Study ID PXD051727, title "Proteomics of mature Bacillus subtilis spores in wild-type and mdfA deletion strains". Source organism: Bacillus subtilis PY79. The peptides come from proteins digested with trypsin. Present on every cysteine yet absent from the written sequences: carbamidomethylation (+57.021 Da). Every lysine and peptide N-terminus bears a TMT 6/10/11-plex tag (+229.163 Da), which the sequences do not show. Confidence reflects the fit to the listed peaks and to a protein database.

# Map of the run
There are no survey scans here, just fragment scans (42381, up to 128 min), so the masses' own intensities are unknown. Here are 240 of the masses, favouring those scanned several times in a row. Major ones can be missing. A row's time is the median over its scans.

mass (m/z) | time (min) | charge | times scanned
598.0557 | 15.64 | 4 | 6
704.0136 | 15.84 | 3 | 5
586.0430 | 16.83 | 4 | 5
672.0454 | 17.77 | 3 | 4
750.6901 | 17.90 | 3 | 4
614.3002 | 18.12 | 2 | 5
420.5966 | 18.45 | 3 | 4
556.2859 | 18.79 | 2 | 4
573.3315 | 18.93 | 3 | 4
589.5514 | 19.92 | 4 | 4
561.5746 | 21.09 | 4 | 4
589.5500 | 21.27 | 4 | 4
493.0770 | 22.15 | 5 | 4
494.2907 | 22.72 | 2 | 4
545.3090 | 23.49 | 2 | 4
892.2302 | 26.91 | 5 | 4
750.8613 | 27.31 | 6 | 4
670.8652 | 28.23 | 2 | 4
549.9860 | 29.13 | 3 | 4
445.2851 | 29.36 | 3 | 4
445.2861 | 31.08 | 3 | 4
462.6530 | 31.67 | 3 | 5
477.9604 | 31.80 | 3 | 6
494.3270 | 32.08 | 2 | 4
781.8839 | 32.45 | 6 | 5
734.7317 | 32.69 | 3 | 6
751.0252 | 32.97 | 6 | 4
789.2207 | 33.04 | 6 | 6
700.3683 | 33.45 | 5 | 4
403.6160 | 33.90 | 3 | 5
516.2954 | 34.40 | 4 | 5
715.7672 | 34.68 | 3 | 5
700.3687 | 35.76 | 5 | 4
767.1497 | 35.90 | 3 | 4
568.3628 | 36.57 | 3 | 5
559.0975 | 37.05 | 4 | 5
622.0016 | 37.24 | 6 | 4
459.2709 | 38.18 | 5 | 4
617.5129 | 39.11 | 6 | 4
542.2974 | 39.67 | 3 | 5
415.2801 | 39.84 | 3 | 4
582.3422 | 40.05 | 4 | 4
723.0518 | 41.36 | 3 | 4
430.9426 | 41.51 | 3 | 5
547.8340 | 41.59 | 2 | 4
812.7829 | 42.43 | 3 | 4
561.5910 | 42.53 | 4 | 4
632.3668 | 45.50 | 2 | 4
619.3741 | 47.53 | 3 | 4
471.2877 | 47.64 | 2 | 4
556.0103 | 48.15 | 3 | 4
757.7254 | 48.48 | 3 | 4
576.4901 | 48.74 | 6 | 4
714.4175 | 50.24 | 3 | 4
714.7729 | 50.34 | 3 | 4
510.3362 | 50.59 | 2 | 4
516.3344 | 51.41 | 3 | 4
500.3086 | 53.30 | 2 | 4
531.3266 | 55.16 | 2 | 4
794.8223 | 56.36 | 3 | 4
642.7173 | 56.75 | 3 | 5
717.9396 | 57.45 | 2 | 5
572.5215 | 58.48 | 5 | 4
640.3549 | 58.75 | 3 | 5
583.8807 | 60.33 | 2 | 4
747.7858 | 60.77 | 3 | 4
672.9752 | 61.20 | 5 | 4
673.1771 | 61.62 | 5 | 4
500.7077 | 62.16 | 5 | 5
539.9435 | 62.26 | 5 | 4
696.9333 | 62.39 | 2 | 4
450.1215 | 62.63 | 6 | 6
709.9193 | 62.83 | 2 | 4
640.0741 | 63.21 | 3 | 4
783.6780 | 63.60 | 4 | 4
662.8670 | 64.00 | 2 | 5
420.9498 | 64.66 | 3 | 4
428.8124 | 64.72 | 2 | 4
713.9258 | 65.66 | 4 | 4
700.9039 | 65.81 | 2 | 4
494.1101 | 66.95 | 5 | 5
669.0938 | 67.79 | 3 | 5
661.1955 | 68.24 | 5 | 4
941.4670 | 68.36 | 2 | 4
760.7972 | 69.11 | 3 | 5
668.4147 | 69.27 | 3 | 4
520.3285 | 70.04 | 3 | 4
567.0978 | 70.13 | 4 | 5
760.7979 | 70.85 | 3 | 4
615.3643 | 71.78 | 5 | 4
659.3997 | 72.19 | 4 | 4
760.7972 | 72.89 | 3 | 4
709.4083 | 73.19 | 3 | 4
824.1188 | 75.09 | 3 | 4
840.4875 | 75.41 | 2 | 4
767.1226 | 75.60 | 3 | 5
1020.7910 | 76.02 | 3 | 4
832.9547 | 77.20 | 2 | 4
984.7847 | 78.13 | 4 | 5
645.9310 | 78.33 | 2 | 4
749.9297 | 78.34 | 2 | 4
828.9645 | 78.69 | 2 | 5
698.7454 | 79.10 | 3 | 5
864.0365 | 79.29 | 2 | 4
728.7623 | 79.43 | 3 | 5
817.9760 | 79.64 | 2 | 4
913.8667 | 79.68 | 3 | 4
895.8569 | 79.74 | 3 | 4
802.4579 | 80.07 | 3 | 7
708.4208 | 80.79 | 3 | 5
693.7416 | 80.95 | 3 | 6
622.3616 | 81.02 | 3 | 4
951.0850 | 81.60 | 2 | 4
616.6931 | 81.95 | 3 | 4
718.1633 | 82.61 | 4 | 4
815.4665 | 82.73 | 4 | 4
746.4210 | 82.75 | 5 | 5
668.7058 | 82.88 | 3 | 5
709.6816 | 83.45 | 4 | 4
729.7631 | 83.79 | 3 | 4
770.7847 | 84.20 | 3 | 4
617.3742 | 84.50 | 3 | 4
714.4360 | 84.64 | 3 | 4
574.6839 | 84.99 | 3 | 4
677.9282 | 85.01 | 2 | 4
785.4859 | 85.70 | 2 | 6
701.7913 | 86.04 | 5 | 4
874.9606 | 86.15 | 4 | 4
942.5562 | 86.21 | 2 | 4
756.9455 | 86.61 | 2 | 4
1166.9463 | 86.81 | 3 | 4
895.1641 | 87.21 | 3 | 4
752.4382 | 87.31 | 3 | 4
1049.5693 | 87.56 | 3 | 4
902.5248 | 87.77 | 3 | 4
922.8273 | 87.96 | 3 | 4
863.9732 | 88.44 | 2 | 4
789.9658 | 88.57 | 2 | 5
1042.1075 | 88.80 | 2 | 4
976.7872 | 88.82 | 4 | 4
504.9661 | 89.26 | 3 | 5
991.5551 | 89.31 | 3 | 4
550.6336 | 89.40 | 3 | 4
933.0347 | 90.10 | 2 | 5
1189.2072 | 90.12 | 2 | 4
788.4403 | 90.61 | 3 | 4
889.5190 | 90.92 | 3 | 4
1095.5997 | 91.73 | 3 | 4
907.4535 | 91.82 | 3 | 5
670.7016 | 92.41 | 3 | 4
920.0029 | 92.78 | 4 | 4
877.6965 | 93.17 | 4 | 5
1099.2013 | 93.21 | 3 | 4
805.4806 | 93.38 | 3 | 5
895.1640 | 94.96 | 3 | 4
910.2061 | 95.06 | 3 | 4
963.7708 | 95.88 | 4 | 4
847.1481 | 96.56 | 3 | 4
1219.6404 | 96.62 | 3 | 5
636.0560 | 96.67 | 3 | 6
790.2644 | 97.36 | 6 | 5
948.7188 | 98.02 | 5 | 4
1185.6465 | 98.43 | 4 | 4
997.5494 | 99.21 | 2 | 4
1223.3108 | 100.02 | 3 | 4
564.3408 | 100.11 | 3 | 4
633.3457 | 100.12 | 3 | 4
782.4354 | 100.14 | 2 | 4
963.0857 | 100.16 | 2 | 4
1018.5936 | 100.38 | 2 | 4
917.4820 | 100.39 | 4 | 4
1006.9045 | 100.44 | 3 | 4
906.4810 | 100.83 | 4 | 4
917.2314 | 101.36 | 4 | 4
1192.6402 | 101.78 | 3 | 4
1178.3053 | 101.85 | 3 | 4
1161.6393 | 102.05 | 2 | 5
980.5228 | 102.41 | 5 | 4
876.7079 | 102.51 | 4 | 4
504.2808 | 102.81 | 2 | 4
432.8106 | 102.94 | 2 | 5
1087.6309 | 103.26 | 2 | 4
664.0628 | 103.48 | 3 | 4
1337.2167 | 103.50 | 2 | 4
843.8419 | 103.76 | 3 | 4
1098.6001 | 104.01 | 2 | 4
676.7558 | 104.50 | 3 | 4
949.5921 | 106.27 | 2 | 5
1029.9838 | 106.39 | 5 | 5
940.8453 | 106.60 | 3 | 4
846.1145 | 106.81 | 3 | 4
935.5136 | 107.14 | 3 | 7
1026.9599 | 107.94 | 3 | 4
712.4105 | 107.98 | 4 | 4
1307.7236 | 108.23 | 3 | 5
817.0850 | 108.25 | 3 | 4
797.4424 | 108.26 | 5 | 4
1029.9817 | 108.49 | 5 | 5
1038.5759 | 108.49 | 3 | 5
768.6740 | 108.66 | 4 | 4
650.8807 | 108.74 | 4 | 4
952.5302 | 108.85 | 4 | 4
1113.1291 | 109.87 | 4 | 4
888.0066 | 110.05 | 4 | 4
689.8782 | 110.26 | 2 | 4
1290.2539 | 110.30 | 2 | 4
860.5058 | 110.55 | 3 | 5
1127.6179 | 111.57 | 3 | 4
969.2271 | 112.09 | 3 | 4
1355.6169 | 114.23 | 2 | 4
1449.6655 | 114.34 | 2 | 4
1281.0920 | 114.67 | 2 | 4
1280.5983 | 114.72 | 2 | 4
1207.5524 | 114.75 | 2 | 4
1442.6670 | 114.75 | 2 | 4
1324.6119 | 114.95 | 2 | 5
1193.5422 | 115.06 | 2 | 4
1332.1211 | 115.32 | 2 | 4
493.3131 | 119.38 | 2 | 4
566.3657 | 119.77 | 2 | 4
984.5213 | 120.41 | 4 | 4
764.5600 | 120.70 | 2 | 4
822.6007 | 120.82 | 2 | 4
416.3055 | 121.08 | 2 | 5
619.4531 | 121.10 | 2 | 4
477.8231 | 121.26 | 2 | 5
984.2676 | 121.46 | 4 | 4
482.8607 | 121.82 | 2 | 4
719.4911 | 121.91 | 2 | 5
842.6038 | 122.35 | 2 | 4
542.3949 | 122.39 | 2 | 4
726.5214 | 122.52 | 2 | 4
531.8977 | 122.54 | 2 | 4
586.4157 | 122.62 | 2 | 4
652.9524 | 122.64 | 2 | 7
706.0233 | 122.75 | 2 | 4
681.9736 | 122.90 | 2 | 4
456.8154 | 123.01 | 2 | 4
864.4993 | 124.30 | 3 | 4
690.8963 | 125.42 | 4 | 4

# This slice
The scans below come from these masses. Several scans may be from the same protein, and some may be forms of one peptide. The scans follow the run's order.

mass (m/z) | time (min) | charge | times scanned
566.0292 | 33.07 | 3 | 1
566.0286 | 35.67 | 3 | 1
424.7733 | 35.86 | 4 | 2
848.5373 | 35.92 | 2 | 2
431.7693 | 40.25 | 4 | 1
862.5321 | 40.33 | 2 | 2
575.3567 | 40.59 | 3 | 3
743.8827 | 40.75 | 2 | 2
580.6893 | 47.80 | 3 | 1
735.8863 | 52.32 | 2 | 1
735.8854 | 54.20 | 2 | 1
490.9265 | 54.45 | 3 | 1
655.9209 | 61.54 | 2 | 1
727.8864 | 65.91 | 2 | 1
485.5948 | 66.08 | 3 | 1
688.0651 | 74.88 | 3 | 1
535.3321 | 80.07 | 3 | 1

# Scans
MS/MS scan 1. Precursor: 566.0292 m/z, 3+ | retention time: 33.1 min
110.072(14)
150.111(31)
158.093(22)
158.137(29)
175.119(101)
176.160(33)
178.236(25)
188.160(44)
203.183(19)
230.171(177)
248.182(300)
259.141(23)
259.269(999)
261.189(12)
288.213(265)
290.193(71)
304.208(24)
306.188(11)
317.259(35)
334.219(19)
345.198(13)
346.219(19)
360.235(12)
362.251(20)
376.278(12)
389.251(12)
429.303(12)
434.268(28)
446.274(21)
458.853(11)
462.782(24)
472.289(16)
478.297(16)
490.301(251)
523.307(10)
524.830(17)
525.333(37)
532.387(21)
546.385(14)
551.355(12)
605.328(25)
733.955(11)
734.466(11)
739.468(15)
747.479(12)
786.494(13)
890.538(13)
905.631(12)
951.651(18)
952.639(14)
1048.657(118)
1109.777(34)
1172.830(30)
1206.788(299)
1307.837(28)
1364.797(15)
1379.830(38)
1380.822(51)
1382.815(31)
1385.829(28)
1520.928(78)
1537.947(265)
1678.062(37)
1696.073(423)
Fragment ions:
- 158.093: y1-NH3
- 175.119: y1
- 230.171: whole tag
- 259.141: y2-NH3
- 389.251: y3
- 472.289: y4-H2O
- 490.301: y4
- 546.385: b3(2+)
- 605.328: y5
- 1206.788: b4
- 1307.837: b5
- 1696.073: prec
Putative peptide: KKFDTLTR [near certain, 99%]

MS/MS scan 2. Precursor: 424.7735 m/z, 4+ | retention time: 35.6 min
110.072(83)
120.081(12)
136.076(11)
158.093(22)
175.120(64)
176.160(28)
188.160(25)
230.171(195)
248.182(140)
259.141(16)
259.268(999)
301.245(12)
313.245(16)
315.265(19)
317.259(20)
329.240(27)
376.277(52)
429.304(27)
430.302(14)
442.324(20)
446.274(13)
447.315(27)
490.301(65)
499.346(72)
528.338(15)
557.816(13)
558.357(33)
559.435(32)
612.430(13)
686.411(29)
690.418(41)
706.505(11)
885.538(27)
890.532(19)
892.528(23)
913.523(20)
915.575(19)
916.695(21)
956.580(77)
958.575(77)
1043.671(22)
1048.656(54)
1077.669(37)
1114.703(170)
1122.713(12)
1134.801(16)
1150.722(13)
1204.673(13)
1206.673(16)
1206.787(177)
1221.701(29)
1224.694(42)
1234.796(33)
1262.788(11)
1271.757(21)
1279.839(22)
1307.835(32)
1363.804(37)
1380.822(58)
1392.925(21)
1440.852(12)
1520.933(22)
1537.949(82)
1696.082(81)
The same neutral mass as scan 1, at another charge, but 3 min later. Shared peaks include that scan's b4, b5, y1 and y4.
Fragment ions:
- 120.081: F immonium
- 158.093: y1-NH3
- 175.120: y1
- 230.171: whole tag
- 259.141: y2-NH3
- 490.301: y4
- 559.435: a1
- 916.695: a2
- 1206.787: b4
- 1279.839: a5
- 1307.835: b5
- 1696.082: prec
Putative peptide: KKFDTLTR [very likely, 90%]

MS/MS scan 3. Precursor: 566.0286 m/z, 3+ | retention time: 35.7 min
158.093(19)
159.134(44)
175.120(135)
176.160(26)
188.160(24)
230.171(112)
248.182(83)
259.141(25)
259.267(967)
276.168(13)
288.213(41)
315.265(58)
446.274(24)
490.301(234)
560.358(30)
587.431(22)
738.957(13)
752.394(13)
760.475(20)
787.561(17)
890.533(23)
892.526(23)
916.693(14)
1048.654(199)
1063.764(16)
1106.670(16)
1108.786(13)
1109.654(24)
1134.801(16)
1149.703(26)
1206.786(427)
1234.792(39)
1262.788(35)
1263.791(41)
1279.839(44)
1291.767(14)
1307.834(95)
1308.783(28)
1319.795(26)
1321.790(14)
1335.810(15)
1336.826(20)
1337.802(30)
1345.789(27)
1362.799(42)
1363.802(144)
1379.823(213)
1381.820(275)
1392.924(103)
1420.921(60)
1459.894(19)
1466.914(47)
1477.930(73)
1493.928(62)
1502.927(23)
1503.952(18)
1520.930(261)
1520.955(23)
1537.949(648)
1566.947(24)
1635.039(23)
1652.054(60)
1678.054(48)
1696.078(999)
Same neutral mass as scan 2, at another charge and at about the same time. Recurring here: scan 2's b4, b5, y1 and y4.
Fragment ions:
- 158.093: y1-NH3
- 175.120: y1
- 230.171: whole tag
- 259.141: y2-NH3
- 276.168: y2
- 490.301: y4
- 560.358: prec-NH3(3+)
- 587.431: b1
- 752.394: y6
- 916.693: a2
- 1063.764: a3
- 1109.654: y7
- 1206.786: b4
- 1279.839: a5
- 1307.834: b5
- 1392.924: a6
- 1420.921: b6
- 1503.952: b7-H2O
- 1696.078: prec
Putative peptide: KKFDTLTR [near certain, 99%]

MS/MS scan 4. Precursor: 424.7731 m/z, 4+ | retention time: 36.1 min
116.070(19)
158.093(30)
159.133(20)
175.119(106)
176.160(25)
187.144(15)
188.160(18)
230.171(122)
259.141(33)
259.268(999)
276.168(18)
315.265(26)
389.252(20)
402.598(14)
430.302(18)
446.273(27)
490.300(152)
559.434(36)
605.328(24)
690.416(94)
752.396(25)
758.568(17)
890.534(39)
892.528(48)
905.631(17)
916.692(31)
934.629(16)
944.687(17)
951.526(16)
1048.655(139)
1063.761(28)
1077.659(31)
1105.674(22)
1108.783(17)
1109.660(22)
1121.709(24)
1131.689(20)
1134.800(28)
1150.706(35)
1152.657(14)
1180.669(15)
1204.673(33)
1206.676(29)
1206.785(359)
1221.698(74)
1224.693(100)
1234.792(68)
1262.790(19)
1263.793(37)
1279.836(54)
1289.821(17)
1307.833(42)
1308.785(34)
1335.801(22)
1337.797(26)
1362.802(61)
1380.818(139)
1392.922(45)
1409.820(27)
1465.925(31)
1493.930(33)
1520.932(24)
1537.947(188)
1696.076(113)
Same neutral mass as scan 3, in a different charge state and at about the same time. Shared peaks include scan 3's b4, b5, y1, y2, y4, y6 and y7.
Fragment ions:
- 158.093: y1-NH3
- 175.119: y1
- 230.171: whole tag
- 259.141: y2-NH3
- 276.168: y2
- 389.252: y3
- 490.300: y4
- 559.434: a1
- 605.328: y5
- 752.396: y6
- 916.692: a2
- 944.687: b2
- 1063.761: a3
- 1109.660: y7
- 1206.785: b4
- 1279.836: a5
- 1289.821: b5-H2O
- 1307.833: b5
- 1696.076: prec
Putative peptide: KKFDTLTR [near certain, 99%]

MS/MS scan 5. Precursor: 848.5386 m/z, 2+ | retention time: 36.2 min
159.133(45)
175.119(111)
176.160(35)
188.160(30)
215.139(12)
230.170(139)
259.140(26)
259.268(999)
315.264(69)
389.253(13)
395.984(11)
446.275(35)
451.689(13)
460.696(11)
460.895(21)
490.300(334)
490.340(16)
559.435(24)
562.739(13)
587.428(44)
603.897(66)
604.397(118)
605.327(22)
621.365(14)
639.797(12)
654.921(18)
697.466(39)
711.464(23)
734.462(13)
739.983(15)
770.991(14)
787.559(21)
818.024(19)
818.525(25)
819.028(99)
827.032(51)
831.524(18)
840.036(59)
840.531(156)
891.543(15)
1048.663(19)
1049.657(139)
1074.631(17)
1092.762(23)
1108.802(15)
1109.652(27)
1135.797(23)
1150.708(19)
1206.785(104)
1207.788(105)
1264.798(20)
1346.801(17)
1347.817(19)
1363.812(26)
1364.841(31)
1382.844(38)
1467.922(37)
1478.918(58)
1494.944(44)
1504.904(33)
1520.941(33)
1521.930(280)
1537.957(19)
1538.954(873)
Same neutral mass as scan 4, in a different charge state and at about the same time. Recurring here: scan 4's b4, y1, y3, y4, y5 and y7.
Fragment ions:
- 175.119: y1
- 230.170: whole tag
- 259.140: y2-NH3
- 389.253: y3
- 490.300: y4
- 559.435: a1
- 587.428: b1
- 603.897: b4(2+)
- 605.327: y5
- 840.036: prec-NH3(2+)
- 1109.652: y7
- 1206.785: b4
- 1207.788: b4+i
Putative peptide: KKFDTLTR [near certain, 98%]

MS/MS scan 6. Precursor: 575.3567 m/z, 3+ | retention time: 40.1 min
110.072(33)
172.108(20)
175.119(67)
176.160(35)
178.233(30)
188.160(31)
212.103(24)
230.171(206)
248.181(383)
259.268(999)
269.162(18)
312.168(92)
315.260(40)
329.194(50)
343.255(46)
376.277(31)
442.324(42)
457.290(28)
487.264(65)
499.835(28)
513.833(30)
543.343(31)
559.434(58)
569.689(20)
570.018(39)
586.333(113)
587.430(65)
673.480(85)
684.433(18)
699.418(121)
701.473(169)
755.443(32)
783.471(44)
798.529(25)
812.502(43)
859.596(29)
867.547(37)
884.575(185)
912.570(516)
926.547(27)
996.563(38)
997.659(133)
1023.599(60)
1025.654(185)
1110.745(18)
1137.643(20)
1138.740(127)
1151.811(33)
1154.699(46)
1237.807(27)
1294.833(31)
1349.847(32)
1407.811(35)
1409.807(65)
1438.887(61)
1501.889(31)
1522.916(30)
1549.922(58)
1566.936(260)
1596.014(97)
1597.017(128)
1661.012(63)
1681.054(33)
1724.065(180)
Fragment ions:
- 175.119: y1
- 230.171: whole tag
- 312.168: y3-NH3
- 329.194: y3
- 487.264: y5
- 559.434: a1
- 569.689: prec-NH3(3+)
- 570.018: prec-NH3(3+)+i
- 586.333: y6
- 587.430: b1
- 673.480: a2
- 699.418: y7
- 701.473: b2
- 798.529: b3
- 812.502: y8
- 884.575: a4
- 912.570: b4
- 926.547: y9
- 997.659: a5
- 1023.599: y10
- 1025.654: b5
- 1110.745: a6
- 1137.643: y11
- 1138.740: b6
- 1237.807: b7
- 1294.833: b8
- 1724.065: prec
Putative peptide: KNPNIIVGTPGR [near certain, 99%]

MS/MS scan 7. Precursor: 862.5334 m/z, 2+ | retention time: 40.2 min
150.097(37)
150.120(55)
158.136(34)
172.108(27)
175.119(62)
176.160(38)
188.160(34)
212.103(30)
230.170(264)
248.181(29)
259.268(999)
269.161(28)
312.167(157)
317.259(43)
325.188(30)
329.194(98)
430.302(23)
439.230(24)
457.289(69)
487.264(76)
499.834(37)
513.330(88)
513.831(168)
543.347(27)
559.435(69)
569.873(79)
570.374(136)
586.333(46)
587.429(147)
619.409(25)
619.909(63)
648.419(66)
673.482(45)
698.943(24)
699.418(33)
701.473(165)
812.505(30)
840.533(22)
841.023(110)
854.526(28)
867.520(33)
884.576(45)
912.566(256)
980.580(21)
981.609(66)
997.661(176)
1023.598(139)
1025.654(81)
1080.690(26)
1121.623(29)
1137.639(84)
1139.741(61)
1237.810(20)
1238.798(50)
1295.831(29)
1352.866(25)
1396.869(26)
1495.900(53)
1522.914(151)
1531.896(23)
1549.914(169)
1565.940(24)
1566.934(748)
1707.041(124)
The same neutral mass as scan 6, at another charge and at about the same time. The peaks in common include scan 6's y1, y3, y5, y6, y7, y8, y10 and y11.
Fragment ions:
- 175.119: y1
- 230.170: whole tag
- 312.167: y3-NH3
- 325.188: internal-PNI
- 329.194: y3
- 439.230: internal-NPNI
- 487.264: y5
- 559.435: a1
- 569.873: b6(2+)
- 586.333: y6
- 587.429: b1
- 619.409: b7(2+)
- 673.482: a2
- 699.418: y7
- 701.473: b2
- 812.505: y8
- 884.576: a4
- 912.566: b4
- 997.661: a5
- 1023.598: y10
- 1025.654: b5
- 1137.639: y11
- 1237.810: b7
Putative peptide: KNPNIIVGTPGR [near certain, 99%]

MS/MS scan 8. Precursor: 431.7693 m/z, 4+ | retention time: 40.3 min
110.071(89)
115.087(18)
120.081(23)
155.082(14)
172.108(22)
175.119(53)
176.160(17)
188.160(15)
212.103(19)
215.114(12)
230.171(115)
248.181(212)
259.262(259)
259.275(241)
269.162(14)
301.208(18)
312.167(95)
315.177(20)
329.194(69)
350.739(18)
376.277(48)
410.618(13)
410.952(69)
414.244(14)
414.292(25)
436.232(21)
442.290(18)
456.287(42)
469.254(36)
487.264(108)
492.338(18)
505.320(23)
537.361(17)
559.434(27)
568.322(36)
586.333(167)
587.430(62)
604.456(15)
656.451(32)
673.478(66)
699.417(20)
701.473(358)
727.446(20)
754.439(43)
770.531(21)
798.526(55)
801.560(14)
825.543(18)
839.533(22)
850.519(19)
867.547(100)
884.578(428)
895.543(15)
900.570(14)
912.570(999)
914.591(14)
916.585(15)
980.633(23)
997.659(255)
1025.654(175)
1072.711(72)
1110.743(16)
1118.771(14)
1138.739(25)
The same neutral mass as scan 6, at another charge and at about the same time. Recurring here: scan 6's b4, b5, b6, y1, y3, y5, y6 and y7.
Fragment ions:
- 155.082: internal-PG
- 175.119: y1
- 212.103: internal-NP
- 215.114: y2-NH3
- 230.171: whole tag
- 312.167: y3-NH3
- 329.194: y3
- 469.254: y5-H2O
- 487.264: y5
- 559.434: a1
- 568.322: y6-H2O
- 586.333: y6
- 587.430: b1
- 673.478: a2
- 699.417: y7
- 701.473: b2
- 770.531: a3
- 798.526: b3
- 884.578: a4
- 895.543: b4-NH3
- 912.570: b4
- 997.659: a5
- 1025.654: b5
- 1110.743: a6
- 1138.739: b6
Putative peptide: KNPNIIVGTPGR [near certain, 99%]

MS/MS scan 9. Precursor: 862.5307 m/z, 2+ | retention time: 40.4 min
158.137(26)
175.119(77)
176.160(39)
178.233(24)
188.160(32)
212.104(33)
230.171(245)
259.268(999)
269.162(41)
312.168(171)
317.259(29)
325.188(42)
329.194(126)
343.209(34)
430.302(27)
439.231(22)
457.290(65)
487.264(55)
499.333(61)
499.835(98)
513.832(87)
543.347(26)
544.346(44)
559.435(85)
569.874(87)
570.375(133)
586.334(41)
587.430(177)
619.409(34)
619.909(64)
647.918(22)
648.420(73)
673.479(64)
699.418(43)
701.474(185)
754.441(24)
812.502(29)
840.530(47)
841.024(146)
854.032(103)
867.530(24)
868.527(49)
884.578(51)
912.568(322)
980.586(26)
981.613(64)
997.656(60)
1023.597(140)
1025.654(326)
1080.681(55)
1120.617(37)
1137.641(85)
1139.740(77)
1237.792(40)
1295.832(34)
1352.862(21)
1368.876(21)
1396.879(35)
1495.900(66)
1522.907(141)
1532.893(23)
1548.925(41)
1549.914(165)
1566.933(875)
Same neutral mass as scan 8, at another charge and at about the same time. Recurring here: that scan's b2, b4, b5, y1, y3, y5, y6 and y7.
Fragment ions:
- 175.119: y1
- 230.171: whole tag
- 312.168: y3-NH3
- 325.188: internal-PNI
- 329.194: y3
- 439.231: internal-NPNI
- 487.264: y5
- 559.435: a1
- 569.874: b6(2+)
- 586.334: y6
- 587.430: b1
- 619.409: b7(2+)
- 647.918: b8(2+)
- 673.479: a2
- 699.418: y7
- 701.474: b2
- 812.502: y8
- 884.578: a4
- 912.568: b4
- 997.656: a5
- 1023.597: y10
- 1025.654: b5
- 1120.617: y11-NH3
- 1137.641: y11
Putative peptide: KNPNIIVGTPGR [near certain, 99%]

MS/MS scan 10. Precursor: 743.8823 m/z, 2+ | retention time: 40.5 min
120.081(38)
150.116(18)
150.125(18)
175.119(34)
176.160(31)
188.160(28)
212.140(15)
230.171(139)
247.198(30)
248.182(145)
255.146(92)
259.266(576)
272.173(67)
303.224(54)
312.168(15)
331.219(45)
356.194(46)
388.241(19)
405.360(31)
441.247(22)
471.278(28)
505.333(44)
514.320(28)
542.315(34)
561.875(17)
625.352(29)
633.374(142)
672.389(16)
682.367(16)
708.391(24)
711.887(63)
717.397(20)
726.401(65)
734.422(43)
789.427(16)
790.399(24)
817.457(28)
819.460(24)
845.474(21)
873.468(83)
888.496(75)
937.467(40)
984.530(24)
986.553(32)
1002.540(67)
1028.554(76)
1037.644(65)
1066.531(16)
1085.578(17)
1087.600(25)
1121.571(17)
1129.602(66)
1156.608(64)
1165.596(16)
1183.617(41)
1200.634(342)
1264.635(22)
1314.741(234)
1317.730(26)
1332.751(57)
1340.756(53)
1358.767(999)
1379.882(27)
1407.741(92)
Fragment ions:
- 120.081: F immonium
- 175.119: y1
- 230.171: whole tag
- 255.146: y2-NH3
- 272.173: y2
- 303.224: a1
- 331.219: b1
- 356.194: y3-NH3
- 388.241: b2
- 471.278: b3-CH4SO
- 542.315: b4-CH4SO
- 633.374: y5
- 711.887: prec-CH4SO(2+)
- 717.397: y6-NH3
- 734.422: y6
- 790.399: b6-CH4SO
- 817.457: y7-CH4SO
- 888.496: y8-CH4SO
- 937.467: b7-CH4SO
Putative peptide: TGM[Oxidation]AM[Oxidation]TFITPR [very likely, 90%]

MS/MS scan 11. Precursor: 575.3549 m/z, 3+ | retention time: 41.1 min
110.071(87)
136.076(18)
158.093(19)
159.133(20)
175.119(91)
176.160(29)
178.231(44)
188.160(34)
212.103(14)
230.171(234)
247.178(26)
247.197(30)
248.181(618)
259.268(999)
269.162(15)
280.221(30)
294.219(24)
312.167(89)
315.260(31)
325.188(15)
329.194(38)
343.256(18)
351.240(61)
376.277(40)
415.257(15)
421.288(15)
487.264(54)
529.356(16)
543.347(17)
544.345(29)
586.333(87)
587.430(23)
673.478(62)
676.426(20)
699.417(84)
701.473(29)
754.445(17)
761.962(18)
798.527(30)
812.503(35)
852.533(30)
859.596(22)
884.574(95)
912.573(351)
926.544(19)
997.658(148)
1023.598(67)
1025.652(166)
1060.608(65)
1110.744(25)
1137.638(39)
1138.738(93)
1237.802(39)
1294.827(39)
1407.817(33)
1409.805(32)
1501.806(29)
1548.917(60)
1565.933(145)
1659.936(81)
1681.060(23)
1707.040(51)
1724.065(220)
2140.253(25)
Same neutral mass as scan 9, at another charge. Shared peaks include that scan's y1, y3, y5, y6, y7, y8, y10 and y11.
Fragment ions:
- 158.093: y1-NH3
- 175.119: y1
- 230.171: whole tag
- 294.219: b1(2+)
- 312.167: y3-NH3
- 325.188: internal-PNI
- 329.194: y3
- 351.240: b2(2+)
- 487.264: y5
- 586.333: y6
- 587.430: b1
- 673.478: a2
- 699.417: y7
- 701.473: b2
- 798.527: b3
- 812.503: y8
- 884.574: a4
- 912.573: b4
- 926.544: y9
- 997.658: a5
- 1023.598: y10
- 1025.652: b5
- 1110.744: a6
- 1137.638: y11
- 1138.738: b6
- 1237.802: b7
- 1294.827: b8
- 1724.065: prec
Putative peptide: KNPNIIVGTPGR [near certain, 99%]

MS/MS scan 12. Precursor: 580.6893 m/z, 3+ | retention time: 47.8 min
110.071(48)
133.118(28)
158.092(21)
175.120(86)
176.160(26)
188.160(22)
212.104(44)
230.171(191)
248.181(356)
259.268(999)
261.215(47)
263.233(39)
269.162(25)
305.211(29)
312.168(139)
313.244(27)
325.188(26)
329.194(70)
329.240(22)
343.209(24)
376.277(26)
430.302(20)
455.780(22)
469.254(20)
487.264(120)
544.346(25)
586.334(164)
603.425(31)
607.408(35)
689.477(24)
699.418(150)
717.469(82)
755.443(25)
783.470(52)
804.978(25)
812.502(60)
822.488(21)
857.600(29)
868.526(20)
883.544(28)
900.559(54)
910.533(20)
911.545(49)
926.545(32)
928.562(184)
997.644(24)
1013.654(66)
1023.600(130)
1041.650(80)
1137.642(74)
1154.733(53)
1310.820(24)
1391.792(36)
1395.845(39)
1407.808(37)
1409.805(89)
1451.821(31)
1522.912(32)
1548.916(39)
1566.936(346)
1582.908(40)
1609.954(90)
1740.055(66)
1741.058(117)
Fragment ions: none
Putative peptide: unidentified

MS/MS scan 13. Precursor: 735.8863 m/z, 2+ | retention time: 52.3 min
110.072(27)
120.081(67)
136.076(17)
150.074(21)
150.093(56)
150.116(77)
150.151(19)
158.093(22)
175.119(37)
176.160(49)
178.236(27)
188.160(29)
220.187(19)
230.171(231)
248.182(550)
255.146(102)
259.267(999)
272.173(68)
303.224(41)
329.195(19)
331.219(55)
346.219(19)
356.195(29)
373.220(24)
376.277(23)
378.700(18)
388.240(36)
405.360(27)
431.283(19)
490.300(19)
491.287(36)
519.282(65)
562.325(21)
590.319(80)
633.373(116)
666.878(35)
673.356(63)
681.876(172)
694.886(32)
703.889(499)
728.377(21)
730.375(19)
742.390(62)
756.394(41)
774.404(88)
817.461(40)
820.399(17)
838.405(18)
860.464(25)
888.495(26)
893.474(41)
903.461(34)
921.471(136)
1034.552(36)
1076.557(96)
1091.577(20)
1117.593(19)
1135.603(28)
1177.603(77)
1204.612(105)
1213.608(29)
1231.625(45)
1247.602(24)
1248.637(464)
Compared with scan 10, this peptide measures about 15.99 Da lighter. Shared peaks include scan 10's b1, b2, y1, y2 and y5.
Fragment ions:
- 120.081: F immonium
- 158.093: y1-NH3
- 175.119: y1
- 230.171: whole tag
- 255.146: y2-NH3
- 272.173: y2
- 303.224: a1
- 331.219: b1
- 356.195: y3-NH3
- 373.220: y3
- 388.240: b2
- 491.287: a3
- 519.282: b3
- 562.325: a4
- 590.319: b4
- 633.373: y5
- 673.356: b5-CH4SO
- 703.889: prec-CH4SO(2+)
- 774.404: b6-CH4SO
- 817.461: y7-CH4SO
- 820.399: b6-H2O
- 838.405: b6
- 888.495: y8-CH4SO
- 921.471: b7-CH4SO
- 1034.552: b8-CH4SO
- 1076.557: y10-CH4SO
- 1135.603: b9-CH4SO
Putative peptide: TGMAM[Oxidation]TFITPR [near certain, 99%]

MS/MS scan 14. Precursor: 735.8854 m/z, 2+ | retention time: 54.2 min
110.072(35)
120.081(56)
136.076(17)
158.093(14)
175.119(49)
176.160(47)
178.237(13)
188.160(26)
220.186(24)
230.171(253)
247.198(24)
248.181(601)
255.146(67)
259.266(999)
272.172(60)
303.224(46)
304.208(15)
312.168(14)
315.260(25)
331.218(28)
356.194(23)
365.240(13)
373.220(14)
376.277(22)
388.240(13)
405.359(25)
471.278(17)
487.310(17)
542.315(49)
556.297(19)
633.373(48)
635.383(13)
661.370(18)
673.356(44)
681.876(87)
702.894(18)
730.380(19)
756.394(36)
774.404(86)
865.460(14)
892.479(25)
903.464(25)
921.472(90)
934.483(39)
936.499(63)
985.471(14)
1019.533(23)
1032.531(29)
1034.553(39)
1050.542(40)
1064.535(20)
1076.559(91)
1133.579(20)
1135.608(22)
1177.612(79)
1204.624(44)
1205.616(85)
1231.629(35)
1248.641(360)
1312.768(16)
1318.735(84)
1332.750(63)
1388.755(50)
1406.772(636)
The same precursor as scan 13, but 2 min later. A modification may sit on another residue here, which would move the fragments between the two sites. Shared peaks include that scan's b1, b2, y1, y2, y3 and y5.
Fragment ions:
- 120.081: F immonium
- 158.093: y1-NH3
- 175.119: y1
- 230.171: whole tag
- 255.146: y2-NH3
- 272.172: y2
- 303.224: a1
- 331.218: b1
- 356.194: y3-NH3
- 373.220: y3
- 388.240: b2
- 471.278: b3-CH4SO
- 542.315: b4-CH4SO
- 633.373: y5
- 673.356: b5-CH4SO
- 774.404: b6-CH4SO
- 865.460: y7
- 921.472: b7-CH4SO
- 936.499: y8
- 985.471: b7
- 1019.533: y9-CH4SO
- 1034.553: b8-CH4SO
- 1076.559: y10-CH4SO
- 1135.608: b9-CH4SO
Putative peptide: TGM[Oxidation]AMTFITPR [very likely, 90%]

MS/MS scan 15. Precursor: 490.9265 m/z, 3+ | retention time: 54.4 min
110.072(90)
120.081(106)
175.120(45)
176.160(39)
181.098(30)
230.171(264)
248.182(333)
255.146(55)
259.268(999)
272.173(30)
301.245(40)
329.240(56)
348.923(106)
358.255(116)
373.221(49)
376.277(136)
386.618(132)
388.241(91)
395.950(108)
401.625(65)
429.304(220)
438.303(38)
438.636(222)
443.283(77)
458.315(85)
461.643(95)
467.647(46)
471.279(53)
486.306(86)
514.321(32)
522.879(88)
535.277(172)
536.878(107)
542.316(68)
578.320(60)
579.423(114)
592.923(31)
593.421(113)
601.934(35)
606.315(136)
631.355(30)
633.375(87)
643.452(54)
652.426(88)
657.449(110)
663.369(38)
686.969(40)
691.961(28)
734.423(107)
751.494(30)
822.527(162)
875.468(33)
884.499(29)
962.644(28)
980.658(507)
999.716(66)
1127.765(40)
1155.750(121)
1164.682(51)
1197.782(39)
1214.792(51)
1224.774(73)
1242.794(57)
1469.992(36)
The same neutral mass as scan 13, at another charge, but 2 min later. A modification may sit on another residue here, which would move the fragments between the two sites. The peaks in common include that scan's b2, y1, y2, y3 and y5.
Fragment ions:
- 120.081: F immonium
- 175.120: y1
- 230.171: whole tag
- 255.146: y2-NH3
- 272.173: y2
- 373.221: y3
- 388.241: b2
- 471.279: b3-CH4SO
- 486.306: y4
- 535.277: b3
- 542.316: b4-CH4SO
- 578.320: a4
- 606.315: b4
- 633.375: y5
- 734.423: y6
Putative peptide: TGM[Oxidation]AMTFITPR [very likely, 90%]

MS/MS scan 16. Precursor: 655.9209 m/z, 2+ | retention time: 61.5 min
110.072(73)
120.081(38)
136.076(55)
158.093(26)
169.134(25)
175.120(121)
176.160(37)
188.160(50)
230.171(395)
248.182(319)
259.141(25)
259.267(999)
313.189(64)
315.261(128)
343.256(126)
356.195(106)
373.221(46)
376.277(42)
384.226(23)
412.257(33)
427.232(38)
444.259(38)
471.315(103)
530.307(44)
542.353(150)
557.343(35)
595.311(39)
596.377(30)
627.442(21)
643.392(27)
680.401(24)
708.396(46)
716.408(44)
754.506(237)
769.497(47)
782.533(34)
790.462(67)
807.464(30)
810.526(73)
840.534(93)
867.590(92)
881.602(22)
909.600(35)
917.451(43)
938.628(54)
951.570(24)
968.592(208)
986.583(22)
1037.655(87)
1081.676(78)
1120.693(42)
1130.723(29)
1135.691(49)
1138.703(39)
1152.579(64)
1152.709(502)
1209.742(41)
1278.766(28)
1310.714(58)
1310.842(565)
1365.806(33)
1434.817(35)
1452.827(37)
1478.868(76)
Fragment ions:
- 158.093: y1-NH3
- 175.120: y1
- 230.171: whole tag
- 259.141: y2-NH3
- 313.189: internal-QAI
- 315.261: a1
- 343.256: b1
- 356.195: y3-NH3
- 373.221: y3
- 412.257: y8-NH3(2+)
- 427.232: y4-NH3
- 444.259: y4
- 471.315: b2
- 542.353: b3
- 557.343: y5
- 754.506: b5
- 769.497: y7
- 840.534: y8
- 867.590: b6
- 938.628: b7
- 951.570: y9-NH3
- 968.592: y9
- 1310.842: prec
Putative peptide: IQAIVIAPTR [near certain, 99%]

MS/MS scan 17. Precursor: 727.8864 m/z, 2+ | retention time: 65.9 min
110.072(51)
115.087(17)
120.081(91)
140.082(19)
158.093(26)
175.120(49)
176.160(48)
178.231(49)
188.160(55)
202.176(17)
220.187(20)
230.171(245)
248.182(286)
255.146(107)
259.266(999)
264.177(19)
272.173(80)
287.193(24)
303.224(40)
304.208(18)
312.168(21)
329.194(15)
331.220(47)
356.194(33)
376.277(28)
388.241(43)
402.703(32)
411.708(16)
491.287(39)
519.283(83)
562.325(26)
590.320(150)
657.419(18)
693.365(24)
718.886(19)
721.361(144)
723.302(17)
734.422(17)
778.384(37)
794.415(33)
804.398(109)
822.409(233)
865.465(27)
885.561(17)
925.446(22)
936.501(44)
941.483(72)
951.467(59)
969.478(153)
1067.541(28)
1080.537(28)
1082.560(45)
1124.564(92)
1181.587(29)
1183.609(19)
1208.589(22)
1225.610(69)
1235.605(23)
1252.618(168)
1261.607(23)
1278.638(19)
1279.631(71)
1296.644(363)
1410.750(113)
Compared with scan 14, the neutral mass is about 16.00 Da lighter. The peaks in common include scan 14's b1, b2, y1, y2, y7 and y8. Moved by the same mass: that scan's b7 to 969.478.
Fragment ions:
- 120.081: F immonium
- 158.093: y1-NH3
- 175.120: y1
- 230.171: whole tag
- 255.146: y2-NH3
- 272.173: y2
- 303.224: a1
- 331.220: b1
- 356.194: y3-NH3
- 388.241: b2
- 491.287: a3
- 519.283: b3
- 562.325: a4
- 590.320: b4
- 693.365: a5
- 718.886: prec-H2O(2+)
- 721.361: b5
- 734.422: y6
- 794.415: a6
- 804.398: b6-H2O
- 822.409: b6
- 865.465: y7
- 936.501: y8
- 941.483: a7
- 951.467: b7-H2O
- 969.478: b7
- 1067.541: y9
- 1082.560: b8
- 1124.564: y10
- 1183.609: b9
Putative peptide: TGMAMTFITPR [near certain, 99%]

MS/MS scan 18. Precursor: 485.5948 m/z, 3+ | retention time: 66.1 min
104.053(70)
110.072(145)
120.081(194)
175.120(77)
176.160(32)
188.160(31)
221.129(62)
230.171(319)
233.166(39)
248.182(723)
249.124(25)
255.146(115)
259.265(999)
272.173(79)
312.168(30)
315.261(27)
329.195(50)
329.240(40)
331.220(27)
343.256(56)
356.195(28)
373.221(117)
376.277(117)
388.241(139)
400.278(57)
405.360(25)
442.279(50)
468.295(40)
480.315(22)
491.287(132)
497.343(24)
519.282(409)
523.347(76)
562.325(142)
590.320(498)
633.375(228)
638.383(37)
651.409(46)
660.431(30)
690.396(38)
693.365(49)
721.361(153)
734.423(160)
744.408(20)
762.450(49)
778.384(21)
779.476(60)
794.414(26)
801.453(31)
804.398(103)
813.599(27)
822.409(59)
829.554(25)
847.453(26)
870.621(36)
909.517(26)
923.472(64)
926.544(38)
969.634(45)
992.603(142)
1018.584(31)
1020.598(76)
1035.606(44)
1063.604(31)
Same neutral mass as scan 17, in a different charge state and at about the same time. Recurring here: that scan's b2, b3, b4, b5, b6, y1, y2 and y6.
Fragment ions:
- 104.053: M immonium
- 120.081: F immonium
- 175.120: y1
- 230.171: whole tag
- 255.146: y2-NH3
- 272.173: y2
- 331.220: b1
- 356.195: y3-NH3
- 373.221: y3
- 388.241: b2
- 468.295: y4-H2O
- 491.287: a3
- 519.282: b3
- 562.325: a4
- 590.320: b4
- 633.375: y5
- 693.365: a5
- 721.361: b5
- 734.423: y6
- 794.414: a6
- 804.398: b6-H2O
- 822.409: b6
- 847.453: y7-H2O
Putative peptide: TGMAMTFITPR [near certain, 99%]

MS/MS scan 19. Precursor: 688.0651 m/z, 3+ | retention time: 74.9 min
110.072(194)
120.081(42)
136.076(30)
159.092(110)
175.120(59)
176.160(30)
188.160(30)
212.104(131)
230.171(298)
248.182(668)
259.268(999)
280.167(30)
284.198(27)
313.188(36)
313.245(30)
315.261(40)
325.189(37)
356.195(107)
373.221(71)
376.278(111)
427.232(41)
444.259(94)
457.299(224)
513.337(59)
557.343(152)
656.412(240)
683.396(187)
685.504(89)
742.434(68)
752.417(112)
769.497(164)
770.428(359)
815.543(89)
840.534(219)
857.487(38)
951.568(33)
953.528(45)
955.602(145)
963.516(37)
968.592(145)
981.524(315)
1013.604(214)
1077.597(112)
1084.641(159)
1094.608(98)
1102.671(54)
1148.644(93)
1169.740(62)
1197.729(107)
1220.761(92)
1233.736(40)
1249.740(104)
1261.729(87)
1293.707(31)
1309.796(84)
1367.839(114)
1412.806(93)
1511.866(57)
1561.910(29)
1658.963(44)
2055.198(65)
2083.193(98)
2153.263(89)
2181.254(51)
Compared with scan 16, this peptide measures about 751.35 Da heavier. The peaks in common include scan 16's y1, y3, y4, y5, y7, y8 and y9. Shifted by that mass: that scan's b1 to 1094.608 (b8 here), b3 to 1293.707 (b10 here).
Fragment ions:
- 175.120: y1
- 230.171: whole tag
- 284.198: internal-AIV
- 313.188: internal-IQA
- 315.261: a1
- 325.189: internal-PNI
- 356.195: y3-NH3
- 373.221: y3
- 427.232: y4-NH3
- 444.259: y4
- 457.299: b2
- 557.343: y5
- 656.412: y6
- 683.396: b4
- 742.434: a5
- 752.417: b5-H2O
- 769.497: y7
- 770.428: b5
- 840.534: y8
- 951.568: y9-NH3
- 953.528: a7
- 963.516: b7-H2O
- 968.592: y9
- 981.524: b7
- 1094.608: b8
- 1293.707: b10
Putative peptide: INPESPNIQAIVIAPTR [near certain, 99%]

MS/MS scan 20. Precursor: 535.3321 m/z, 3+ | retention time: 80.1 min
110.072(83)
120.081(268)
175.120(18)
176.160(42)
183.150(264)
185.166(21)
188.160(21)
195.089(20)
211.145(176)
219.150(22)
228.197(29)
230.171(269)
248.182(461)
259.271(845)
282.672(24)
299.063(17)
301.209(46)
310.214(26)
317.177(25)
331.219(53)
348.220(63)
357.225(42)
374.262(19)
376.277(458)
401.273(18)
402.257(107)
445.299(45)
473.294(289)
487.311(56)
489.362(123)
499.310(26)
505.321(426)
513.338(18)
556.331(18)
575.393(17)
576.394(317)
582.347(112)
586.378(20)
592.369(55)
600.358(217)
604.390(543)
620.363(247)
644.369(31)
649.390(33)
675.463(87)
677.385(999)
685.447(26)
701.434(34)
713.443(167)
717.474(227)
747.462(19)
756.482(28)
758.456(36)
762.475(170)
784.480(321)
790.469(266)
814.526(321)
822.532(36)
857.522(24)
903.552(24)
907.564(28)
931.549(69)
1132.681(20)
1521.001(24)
Fragment ions:
- 120.081: F immonium
- 183.150: internal-IP-CO
- 211.145: internal-IP
- 230.171: whole tag
- 310.214: internal-PLV
- 331.219: b1
- 374.262: a2
- 376.277: y1
- 402.257: b2
- 445.299: a3
- 473.294: b3
- 487.311: y2-H2O
- 505.321: y2
- 586.378: y3-H2O
- 592.369: a4
- 604.390: y3
- 620.363: b4
- 649.390: a5
- 677.385: b5
- 717.474: y4
- 762.475: a6
- 790.469: b6
- 814.526: y5
Putative peptide: TAAFGIPLVEK [near certain, 99%]
Probably mixed in: APTTLAFVSLK, 3+, precursor 536.00. Ions: y2 489.362, b3 499.310, y3 576.394, b4 600.358, y4 675.463, b5 713.443, b6 784.480, y5 822.532, b7 931.549

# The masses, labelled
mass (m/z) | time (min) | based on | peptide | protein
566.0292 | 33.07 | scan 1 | KKFDTLTR | cshA
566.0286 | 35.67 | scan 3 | KKFDTLTR | cshA
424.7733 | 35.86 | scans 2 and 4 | KKFDTLTR | cshA
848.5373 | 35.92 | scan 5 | KKFDTLTR | cshA
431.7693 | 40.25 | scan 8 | KNPNIIVGTPGR | cshA
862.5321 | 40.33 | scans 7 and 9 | KNPNIIVGTPGR | cshA
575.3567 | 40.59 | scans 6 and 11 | KNPNIIVGTPGR | cshA
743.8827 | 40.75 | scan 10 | TGM[Oxidation]AM[Oxidation]TFITPR | cshA
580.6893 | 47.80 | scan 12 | unassigned | -
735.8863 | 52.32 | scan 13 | TGMAM[Oxidation]TFITPR | cshA
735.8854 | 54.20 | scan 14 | TGM[Oxidation]AMTFITPR | cshA
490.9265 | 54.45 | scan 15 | TGM[Oxidation]AMTFITPR | cshA
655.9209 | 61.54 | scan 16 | IQAIVIAPTR | cshA
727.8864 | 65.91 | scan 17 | TGMAMTFITPR | cshA
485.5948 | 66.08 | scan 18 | TGMAMTFITPR | cshA
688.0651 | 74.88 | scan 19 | INPESPNIQAIVIAPTR | cshA
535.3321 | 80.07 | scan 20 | TAAFGIPLVEK | cshA

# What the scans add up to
- Scans 1, 2, 3, 4, 5, 6, 7, 8, 9, 10, 11, 13, 14, 15, 16, 17, 18, 19 and 20: 6 peptides of DEAD-box ATP-dependent RNA helicase CshA (cshA, P96614). These scans cover residues 54-81, 120-131, 227-234 and 338-348 of its 494 residues.